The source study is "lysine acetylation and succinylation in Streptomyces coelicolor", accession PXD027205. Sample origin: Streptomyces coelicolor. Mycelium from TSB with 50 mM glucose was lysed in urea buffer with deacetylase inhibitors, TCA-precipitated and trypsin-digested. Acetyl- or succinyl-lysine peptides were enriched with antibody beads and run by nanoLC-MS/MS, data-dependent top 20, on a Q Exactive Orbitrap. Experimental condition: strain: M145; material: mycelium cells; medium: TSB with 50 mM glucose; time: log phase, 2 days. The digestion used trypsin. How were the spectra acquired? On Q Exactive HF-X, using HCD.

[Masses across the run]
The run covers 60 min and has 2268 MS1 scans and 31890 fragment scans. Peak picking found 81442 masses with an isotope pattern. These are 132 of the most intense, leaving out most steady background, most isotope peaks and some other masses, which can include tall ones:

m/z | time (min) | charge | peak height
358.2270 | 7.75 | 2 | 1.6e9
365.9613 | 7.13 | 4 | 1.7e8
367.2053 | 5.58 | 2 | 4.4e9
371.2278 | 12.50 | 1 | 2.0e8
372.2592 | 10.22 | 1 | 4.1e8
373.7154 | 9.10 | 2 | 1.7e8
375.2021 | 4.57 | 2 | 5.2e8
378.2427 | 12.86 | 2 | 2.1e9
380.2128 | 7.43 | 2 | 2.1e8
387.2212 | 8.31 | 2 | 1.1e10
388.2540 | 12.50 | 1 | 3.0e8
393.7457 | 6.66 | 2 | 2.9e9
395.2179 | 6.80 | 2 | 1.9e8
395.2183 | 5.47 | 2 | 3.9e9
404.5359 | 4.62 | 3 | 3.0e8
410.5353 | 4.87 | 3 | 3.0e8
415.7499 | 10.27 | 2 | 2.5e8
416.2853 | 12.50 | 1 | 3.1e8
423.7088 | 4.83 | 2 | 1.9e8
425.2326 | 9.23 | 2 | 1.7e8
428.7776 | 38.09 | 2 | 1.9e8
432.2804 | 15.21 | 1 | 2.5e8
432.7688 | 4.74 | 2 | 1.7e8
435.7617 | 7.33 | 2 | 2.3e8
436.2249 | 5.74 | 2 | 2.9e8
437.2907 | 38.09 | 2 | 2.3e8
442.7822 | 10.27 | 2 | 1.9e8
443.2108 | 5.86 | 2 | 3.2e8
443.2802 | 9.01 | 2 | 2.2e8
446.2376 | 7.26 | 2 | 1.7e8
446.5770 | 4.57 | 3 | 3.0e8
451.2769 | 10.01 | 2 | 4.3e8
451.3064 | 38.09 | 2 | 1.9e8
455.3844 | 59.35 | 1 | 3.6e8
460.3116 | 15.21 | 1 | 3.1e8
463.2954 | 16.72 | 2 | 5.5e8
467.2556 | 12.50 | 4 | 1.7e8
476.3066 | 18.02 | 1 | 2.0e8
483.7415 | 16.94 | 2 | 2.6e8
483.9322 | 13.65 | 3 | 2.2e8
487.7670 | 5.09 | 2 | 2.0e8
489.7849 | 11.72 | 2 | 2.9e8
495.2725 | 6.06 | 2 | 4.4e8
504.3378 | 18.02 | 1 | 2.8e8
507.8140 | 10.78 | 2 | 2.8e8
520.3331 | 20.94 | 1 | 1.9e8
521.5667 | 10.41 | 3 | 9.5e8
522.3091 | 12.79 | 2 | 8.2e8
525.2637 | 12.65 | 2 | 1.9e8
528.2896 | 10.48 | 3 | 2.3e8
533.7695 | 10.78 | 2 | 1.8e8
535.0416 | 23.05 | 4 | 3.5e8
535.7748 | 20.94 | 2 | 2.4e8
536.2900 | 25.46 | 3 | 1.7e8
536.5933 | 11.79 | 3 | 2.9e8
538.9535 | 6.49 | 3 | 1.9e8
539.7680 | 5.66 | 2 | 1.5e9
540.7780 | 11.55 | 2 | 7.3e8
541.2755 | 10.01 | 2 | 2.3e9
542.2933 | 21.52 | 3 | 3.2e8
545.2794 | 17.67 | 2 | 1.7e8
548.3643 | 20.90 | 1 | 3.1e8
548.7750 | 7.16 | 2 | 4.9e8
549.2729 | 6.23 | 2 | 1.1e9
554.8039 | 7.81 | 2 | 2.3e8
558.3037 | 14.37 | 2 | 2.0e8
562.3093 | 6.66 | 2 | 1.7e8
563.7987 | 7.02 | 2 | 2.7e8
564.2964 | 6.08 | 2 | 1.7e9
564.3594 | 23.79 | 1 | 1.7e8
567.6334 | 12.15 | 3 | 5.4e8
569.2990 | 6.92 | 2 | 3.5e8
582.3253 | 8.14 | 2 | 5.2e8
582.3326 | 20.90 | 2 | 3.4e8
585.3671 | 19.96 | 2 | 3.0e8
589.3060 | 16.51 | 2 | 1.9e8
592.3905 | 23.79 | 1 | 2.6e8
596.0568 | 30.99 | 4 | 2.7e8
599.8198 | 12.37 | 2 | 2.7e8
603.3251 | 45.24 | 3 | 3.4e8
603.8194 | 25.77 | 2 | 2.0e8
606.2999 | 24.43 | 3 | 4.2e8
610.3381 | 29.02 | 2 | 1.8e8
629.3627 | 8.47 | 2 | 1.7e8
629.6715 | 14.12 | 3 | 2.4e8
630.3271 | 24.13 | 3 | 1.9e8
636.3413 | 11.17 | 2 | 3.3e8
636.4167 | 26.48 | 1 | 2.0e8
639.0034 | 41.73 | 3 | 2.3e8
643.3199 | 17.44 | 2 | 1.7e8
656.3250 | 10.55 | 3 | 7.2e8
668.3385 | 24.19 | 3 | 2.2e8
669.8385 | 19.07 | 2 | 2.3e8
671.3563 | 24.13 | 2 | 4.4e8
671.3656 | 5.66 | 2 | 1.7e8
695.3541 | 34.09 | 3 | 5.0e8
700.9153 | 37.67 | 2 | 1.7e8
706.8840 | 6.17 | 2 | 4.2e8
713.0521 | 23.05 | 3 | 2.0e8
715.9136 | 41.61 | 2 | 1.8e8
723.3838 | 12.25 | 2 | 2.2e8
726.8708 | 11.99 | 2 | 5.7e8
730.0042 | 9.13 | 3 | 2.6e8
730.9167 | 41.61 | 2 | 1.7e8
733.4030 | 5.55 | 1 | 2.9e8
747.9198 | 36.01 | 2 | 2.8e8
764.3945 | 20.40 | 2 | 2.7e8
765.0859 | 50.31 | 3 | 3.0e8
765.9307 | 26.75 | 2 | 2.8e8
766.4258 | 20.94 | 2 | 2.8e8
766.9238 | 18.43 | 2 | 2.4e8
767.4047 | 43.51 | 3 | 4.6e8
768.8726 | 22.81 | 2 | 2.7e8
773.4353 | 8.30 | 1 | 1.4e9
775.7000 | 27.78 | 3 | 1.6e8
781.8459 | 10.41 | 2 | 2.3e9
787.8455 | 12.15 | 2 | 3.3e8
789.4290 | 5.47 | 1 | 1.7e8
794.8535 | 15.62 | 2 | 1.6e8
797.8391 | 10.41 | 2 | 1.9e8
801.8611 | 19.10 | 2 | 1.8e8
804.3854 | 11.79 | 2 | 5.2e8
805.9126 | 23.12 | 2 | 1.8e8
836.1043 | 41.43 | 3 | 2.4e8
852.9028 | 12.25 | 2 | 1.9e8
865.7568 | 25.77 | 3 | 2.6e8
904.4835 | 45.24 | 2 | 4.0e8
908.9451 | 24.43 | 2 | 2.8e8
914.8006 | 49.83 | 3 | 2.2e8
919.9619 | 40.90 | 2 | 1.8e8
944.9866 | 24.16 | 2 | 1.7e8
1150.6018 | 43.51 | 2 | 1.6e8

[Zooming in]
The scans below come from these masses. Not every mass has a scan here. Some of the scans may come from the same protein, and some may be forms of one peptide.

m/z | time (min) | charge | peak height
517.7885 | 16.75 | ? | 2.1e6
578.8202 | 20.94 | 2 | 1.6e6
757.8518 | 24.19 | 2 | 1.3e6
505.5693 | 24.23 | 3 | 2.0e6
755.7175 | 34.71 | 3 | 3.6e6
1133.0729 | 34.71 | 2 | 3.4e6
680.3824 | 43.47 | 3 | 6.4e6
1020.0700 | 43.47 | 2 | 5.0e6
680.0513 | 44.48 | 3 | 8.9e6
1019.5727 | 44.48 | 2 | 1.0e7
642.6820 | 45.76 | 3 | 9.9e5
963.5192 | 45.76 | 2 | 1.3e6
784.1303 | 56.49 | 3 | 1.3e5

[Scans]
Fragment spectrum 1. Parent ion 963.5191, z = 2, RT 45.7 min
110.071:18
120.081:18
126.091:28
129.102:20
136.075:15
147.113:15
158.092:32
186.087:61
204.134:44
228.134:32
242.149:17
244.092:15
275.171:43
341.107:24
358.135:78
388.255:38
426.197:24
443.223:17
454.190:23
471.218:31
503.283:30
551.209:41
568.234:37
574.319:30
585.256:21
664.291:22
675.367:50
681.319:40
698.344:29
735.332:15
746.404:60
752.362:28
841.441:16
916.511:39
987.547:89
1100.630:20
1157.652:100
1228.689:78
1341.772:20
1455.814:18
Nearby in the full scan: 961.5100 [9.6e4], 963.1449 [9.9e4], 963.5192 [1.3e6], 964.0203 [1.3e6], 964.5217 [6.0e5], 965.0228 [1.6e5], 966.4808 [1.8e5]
Annotated peaks: {"126.091": "imm K(ac)-NH3", "129.102": "y1-H2O", "147.113": "y1", "158.092": "a2", "186.087": "b2", "204.134": "y2", "228.134": "internal-LN", "242.149": "internal-AK[Acetyl]", "244.092": "internal-AGD", "275.171": "y3", "341.107": "b4-NH3", "358.135": "b4", "388.255": "y4", "443.223": "a5", "454.190": "b5-NH3", "471.218": "b5", "503.283": "y5", "568.234": "b6-NH3", "574.319": "y6", "585.256": "b6", "675.367": "y7", "681.319": "b7-NH3", "698.344": "b7", "746.404": "y8", "752.362": "b8-NH3", "916.511": "y9", "987.547": "y10", "1100.630": "y11", "1157.652": "y12", "1228.689": "y13", "1341.772": "y14", "1455.814": "y15"}
Candidate: NAGDLNLAGIAK[Acetyl]ATADLAGK (secure, 99%)

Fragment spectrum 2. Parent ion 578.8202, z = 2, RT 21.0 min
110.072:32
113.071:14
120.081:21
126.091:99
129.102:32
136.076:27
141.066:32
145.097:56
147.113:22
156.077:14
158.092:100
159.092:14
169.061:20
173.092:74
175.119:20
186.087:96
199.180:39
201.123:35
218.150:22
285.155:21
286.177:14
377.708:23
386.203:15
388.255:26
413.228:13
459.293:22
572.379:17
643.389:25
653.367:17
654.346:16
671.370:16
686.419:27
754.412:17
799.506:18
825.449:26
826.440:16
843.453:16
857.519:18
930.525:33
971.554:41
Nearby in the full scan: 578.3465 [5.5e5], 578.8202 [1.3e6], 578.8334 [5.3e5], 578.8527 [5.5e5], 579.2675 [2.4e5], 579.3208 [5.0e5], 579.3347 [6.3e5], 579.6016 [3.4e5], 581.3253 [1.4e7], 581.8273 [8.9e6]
Against scan 1, the neutral mass is about 769.40 Da lighter. Shared peaks include that scan's b2 and y1. Shifted by that mass: scan 1's y10 to 218.150 (y2 here), y12 to 388.255 (y4 here), y13 to 459.293 (y5 here), y14 to 572.379 (y6 here), y15 to 686.419 (y7 here).
Annotated peaks: {"129.102": "y1-H2O", "147.113": "y1", "158.092": "a2", "169.061": "b2-NH3", "186.087": "b2", "201.123": "y2-NH3", "218.150": "y2", "388.255": "y4", "459.293": "y5", "572.379": "y6", "686.419": "y7", "799.506": "y8", "971.554": "y10"}
Candidate: NAGDLNLAGIAK (secure, 99%)

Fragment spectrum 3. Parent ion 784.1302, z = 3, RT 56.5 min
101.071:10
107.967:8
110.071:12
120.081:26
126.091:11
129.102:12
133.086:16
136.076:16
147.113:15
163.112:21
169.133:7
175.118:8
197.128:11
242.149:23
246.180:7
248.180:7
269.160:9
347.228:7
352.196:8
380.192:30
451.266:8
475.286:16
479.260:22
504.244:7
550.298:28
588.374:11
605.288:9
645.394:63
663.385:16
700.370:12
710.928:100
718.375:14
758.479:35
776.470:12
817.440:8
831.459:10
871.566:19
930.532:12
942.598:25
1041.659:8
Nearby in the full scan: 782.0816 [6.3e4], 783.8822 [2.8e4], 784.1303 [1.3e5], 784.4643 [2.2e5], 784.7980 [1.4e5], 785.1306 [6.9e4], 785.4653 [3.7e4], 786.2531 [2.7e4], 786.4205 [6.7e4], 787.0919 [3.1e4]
Annotated peaks: {"101.071": "a2", "120.081": "imm F", "129.102": "y1-H2O", "147.113": "y1", "169.133": "internal-VP-CO", "197.128": "internal-VP", "242.149": "b3", "246.180": "y2", "347.228": "y3", "380.192": "internal-PPGQ", "475.286": "y5", "479.260": "internal-PPGQV", "504.244": "b5", "550.298": "internal-PPGQVA", "588.374": "y6", "605.288": "b6", "645.394": "y7", "700.370": "b7-H2O", "710.928": "y15++", "718.375": "b7", "758.479": "y8", "831.459": "b8", "871.566": "y9", "930.532": "b9", "942.598": "y10", "1041.659": "y11"}
Candidate: GALFDTIIVPPGQVAILGIGATVK (secure, 99%)

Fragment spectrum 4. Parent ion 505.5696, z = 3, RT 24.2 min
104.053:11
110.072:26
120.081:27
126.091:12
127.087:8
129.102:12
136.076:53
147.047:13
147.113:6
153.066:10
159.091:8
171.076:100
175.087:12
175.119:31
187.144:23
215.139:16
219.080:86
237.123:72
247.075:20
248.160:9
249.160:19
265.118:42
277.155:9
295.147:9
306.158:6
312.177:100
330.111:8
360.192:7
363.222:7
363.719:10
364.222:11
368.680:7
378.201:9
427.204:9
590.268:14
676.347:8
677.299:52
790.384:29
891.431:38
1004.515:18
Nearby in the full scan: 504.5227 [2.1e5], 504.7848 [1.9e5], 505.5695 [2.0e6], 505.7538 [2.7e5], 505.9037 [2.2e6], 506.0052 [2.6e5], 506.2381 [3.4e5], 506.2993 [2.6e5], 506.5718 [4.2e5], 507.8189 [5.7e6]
Annotated peaks: {"104.053": "imm M", "110.072": "imm H", "136.076": "imm Y", "175.119": "y1", "187.144": "internal-LT-CO", "215.139": "internal-LT", "219.080": "a2", "237.123": "internal-TY-CO", "247.075": "b2", "249.160": "internal-YL-CO", "265.118": "internal-TY", "277.155": "internal-YL", "312.177": "y2", "330.111": "b3-H2O", "360.192": "internal-TYL-H2O", "378.201": "internal-TYL", "427.204": "y3", "590.268": "y4", "677.299": "y5", "790.384": "y6", "891.431": "y7", "1004.515": "y8"}
Candidate: DMTYLTLSYDHR (secure, 99%)

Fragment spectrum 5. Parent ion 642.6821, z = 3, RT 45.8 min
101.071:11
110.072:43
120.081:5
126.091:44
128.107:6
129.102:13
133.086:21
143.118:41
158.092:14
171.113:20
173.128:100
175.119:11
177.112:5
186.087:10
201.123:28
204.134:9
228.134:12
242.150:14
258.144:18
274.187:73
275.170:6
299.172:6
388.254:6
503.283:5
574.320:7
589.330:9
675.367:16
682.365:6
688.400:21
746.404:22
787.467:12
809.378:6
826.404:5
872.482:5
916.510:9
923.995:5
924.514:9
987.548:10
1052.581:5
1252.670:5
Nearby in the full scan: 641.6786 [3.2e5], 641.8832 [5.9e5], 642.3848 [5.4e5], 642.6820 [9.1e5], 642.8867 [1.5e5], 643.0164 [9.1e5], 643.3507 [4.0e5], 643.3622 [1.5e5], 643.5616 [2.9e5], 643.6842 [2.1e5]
The same neutral mass as scan 1, at another charge and at about the same time. The peaks in common include scan 1's y3, y4, y5, y6, y7, y8, y9 and y10.
Annotated peaks: {"126.091": "imm K(ac)-NH3", "129.102": "y1-H2O", "143.118": "imm K(ac)", "158.092": "a2", "186.087": "b2", "204.134": "y2", "242.150": "internal-LAG", "258.144": "y3-NH3", "275.170": "y3", "299.172": "internal-NLA", "388.254": "y4", "503.283": "y5", "574.320": "y6", "675.367": "y7", "746.404": "y8", "809.378": "b9-NH3", "826.404": "b9", "916.510": "y9", "987.548": "y10"}
Candidate: NAGDLNLAGIAK[Acetyl]ATADLAGK (secure, 99%)

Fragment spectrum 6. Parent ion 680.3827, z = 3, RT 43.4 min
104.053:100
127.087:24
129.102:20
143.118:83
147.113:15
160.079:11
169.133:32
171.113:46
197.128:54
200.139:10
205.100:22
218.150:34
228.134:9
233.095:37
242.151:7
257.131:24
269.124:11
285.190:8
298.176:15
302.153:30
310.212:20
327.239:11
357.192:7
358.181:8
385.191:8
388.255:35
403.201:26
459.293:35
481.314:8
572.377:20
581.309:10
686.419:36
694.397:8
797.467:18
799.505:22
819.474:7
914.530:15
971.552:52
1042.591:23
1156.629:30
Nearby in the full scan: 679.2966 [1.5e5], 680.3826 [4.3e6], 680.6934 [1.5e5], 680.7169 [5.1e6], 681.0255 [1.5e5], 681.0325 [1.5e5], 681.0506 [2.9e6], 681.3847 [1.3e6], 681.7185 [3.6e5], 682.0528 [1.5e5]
Against scan 2, this peptide measures about 882.50 Da heavier. Recurring here: scan 2's y1, y2, y4, y5, y6, y7, y8 and y10.
Annotated peaks: {"104.053": "imm M", "129.102": "y1-H2O", "143.118": "a2", "147.113": "y1", "169.133": "internal-PV-CO", "171.113": "b2", "197.128": "internal-PV", "200.139": "y2-H2O", "205.100": "internal-MT-CO", "218.150": "y2", "228.134": "internal-LN", "233.095": "internal-MT", "242.151": "internal-LAG", "285.190": "internal-IK[Carbamyl]", "298.176": "internal-TPV", "302.153": "b3", "310.212": "internal-PVI", "385.191": "b4-H2O", "388.255": "y4", "403.201": "b4", "459.293": "y5", "481.314": "internal-PVIK[Carbamyl]", "572.377": "y6", "581.309": "b6-H2O", "686.419": "y7", "694.397": "b7-H2O", "799.505": "y8", "914.530": "y9", "971.552": "y10", "1042.591": "y11", "1156.629": "y12"}
Candidate: GLMTPVIK[Carbamyl]NAGDLNLAGIAK (probable, 90%)

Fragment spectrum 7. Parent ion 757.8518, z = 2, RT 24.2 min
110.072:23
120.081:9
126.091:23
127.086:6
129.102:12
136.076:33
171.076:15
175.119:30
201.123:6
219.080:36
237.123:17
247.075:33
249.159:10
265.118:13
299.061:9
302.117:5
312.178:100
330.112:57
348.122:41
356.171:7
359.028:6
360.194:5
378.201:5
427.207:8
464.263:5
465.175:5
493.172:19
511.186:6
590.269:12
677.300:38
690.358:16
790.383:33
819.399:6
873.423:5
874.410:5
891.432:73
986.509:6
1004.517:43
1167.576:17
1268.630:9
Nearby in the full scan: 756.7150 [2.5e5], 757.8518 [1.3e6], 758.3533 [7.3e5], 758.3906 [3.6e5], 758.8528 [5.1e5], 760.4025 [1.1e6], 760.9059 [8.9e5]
The same neutral mass as scan 4, in a different charge state and at about the same time. Shared peaks include scan 4's y1, y2, y3, y4, y5, y6, y7 and y8.
Annotated peaks: {"110.072": "imm H", "136.076": "imm Y", "175.119": "y1", "201.123": "internal-LS", "219.080": "a2", "237.123": "internal-TY-CO", "247.075": "b2", "265.118": "internal-TY", "312.178": "y2", "330.112": "b3-H2O", "348.122": "b3", "360.194": "internal-TYL-H2O", "378.201": "internal-TYL", "427.207": "y3", "493.172": "b4-H2O", "511.186": "b4", "590.269": "y4", "677.300": "y5", "790.383": "y6", "873.423": "y7-H2O", "874.410": "y7-NH3", "891.432": "y7", "986.509": "y8-H2O", "1004.517": "y8", "1167.576": "y9", "1268.630": "y10"}
Candidate: DMTYLTLSYDHR (secure, 99%)

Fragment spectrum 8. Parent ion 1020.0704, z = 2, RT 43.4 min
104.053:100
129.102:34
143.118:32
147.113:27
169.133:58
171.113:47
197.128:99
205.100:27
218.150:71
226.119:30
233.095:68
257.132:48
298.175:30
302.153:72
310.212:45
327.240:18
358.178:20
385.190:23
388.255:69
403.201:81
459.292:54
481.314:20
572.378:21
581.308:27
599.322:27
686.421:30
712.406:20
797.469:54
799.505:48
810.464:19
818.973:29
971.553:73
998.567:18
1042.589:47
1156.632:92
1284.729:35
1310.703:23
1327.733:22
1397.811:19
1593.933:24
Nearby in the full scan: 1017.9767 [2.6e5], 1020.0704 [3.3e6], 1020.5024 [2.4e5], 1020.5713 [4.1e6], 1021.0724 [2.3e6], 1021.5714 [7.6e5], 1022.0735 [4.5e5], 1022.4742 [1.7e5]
Same neutral mass as scan 6, at another charge and at about the same time. Recurring here: scan 6's y4, y5, y6, y7, y8, y10, y11 and y12.
Annotated peaks: {"104.053": "imm M", "129.102": "y1-H2O", "143.118": "a2", "147.113": "y1", "169.133": "internal-PV-CO", "171.113": "b2", "197.128": "internal-PV", "205.100": "internal-MT-CO", "218.150": "y2", "233.095": "internal-MT", "298.175": "internal-TPV", "302.153": "b3", "310.212": "internal-PVI", "385.190": "b4-H2O", "388.255": "y4", "403.201": "b4", "459.292": "y5", "481.314": "internal-PVIK[Carbamyl]", "572.378": "y6", "581.308": "b6-H2O", "599.322": "b6", "686.421": "y7", "712.406": "b7", "799.505": "y8", "810.464": "y16-NH3++", "818.973": "y16++", "971.553": "y10", "1042.589": "y11", "1156.632": "y12", "1310.703": "y13-NH3", "1327.733": "y13"}
Candidate: GLMTPVIK[Carbamyl]NAGDLNLAGIAK (probable, 90%)

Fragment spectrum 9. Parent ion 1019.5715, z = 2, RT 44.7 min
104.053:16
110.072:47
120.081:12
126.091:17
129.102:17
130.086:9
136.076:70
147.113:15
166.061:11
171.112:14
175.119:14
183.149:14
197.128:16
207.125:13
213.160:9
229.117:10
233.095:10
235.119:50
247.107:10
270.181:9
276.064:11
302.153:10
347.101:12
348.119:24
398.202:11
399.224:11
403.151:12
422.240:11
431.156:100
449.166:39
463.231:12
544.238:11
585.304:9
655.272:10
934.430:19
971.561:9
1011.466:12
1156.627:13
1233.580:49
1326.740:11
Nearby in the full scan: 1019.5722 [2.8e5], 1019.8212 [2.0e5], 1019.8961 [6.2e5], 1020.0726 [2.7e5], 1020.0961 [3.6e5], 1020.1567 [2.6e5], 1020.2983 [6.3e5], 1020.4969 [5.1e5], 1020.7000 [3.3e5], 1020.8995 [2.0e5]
Relative to scan 8, this peptide measures about 1.00 Da lighter. Recurring here: that scan's b2, b3, y1, y10 and y12. Moved by the same mass: scan 8's y13 to 1326.740.
Annotated peaks: {"104.053": "imm M", "126.091": "imm K(ac)-NH3", "129.102": "y1-H2O", "130.086": "y1-NH3", "147.113": "y1", "171.112": "b2", "302.153": "b3", "971.561": "y10", "1156.627": "y12", "1326.740": "y13"}
Candidate: GLMTPVIK[Acetyl]NAGDLNLAGIAK (probable, 90%)

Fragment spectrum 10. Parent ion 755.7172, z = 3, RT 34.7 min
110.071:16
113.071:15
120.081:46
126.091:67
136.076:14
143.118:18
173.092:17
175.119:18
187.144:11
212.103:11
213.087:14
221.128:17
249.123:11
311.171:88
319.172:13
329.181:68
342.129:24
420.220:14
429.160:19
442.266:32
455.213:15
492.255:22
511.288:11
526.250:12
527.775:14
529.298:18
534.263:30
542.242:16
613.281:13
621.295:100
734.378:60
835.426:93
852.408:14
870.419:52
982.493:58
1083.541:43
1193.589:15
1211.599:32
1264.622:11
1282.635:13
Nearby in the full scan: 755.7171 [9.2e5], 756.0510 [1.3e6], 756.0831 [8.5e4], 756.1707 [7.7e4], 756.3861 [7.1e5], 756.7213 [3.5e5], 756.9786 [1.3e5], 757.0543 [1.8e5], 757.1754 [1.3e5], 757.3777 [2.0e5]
Annotated peaks: {"120.081": "imm F", "126.091": "imm K(ac)-NH3", "143.118": "imm K(ac)", "173.092": "internal-AT", "175.119": "y1", "213.087": "internal-PD", "221.128": "internal-TF-CO", "249.123": "internal-TF", "311.171": "b3-H2O", "319.172": "y3", "329.181": "b3", "342.129": "internal-PDE", "420.220": "y4", "429.160": "internal-SPDE", "442.266": "b4", "455.213": "internal-PDEL", "492.255": "b9++", "511.288": "b5-H2O", "526.250": "internal-PDELA", "527.775": "b10++", "529.298": "b5", "534.263": "y5", "621.295": "y6", "734.378": "y7", "835.426": "y8", "852.408": "b8-H2O", "870.419": "b8", "982.493": "y9", "1083.541": "y10", "1193.589": "y12-H2O", "1211.599": "y12", "1264.622": "y13-H2O", "1282.635": "y13"}
Candidate: ASK[Acetyl]ISPDELAGATFTISNTGSR (secure, 98%)

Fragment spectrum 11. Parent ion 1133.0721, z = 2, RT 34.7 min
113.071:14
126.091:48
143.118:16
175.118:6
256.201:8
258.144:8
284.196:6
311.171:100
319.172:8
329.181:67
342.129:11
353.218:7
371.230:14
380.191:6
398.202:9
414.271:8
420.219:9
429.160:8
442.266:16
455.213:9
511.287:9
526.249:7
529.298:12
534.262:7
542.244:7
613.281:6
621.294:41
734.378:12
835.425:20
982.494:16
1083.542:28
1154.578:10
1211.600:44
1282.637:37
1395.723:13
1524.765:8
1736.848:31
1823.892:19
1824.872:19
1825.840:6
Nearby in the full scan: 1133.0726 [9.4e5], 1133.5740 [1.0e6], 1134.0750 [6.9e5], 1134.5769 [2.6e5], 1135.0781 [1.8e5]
Same neutral mass as scan 10, in a different charge state and at about the same time. Recurring here: scan 10's y5, y6, y7, y8, y9, y10, y12 and y13.
Annotated peaks: {"126.091": "imm K(ac)-NH3", "143.118": "imm K(ac)", "175.118": "y1", "256.201": "internal-K[Acetyl]I-CO", "258.144": "internal-SK[Acetyl]", "284.196": "internal-K[Acetyl]I", "311.171": "b3-H2O", "319.172": "y3", "329.181": "b3", "342.129": "internal-PDE", "353.218": "internal-SK[Acetyl]I-H2O", "371.230": "internal-SK[Acetyl]I", "414.271": "a4", "420.219": "y4", "429.160": "internal-SPDE", "442.266": "b4", "455.213": "internal-PDEL", "511.287": "b5-H2O", "526.249": "internal-PDELA", "529.298": "b5", "534.262": "y5", "621.294": "y6", "734.378": "y7", "835.425": "y8", "982.494": "y9", "1083.542": "y10", "1154.578": "y11", "1211.600": "y12", "1282.637": "y13", "1395.723": "y14", "1524.765": "y15", "1736.848": "y17"}
Candidate: ASK[Acetyl]ISPDELAGATFTISNTGSR (secure, 99%)

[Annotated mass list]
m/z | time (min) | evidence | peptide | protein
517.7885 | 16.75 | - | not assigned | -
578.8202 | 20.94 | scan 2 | NAGDLNLAGIAK | sucB
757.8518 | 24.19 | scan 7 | DMTYLTLSYDHR | sucB
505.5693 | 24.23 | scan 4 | DMTYLTLSYDHR | sucB
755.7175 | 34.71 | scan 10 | ASK[Acetyl]ISPDELAGATFTISNTGSR | sucB
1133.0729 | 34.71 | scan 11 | ASK[Acetyl]ISPDELAGATFTISNTGSR | sucB
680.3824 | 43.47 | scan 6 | GLMTPVIK[Carbamyl]NAGDLNLAGIAK | sucB
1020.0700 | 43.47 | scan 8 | GLMTPVIK[Carbamyl]NAGDLNLAGIAK | sucB
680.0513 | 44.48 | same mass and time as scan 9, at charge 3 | GLMTPVIK[Acetyl]NAGDLNLAGIAK | sucB
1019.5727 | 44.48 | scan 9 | GLMTPVIK[Acetyl]NAGDLNLAGIAK | sucB
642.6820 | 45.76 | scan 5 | NAGDLNLAGIAK[Acetyl]ATADLAGK | sucB
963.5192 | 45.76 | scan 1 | NAGDLNLAGIAK[Acetyl]ATADLAGK | sucB
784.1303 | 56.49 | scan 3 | GALFDTIIVPPGQVAILGIGATVK | sucB

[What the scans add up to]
- Scans 1, 2, 3, 4, 5, 6, 7, 8, 9, 10 and 11: 6 peptides of Dihydrolipoamide acetyltransferase component of pyruvate dehydrogenase complex (sucB, Q9S2Q5). These scans cover residues 458-485, 488-533 and 550-561 of its 590 residues.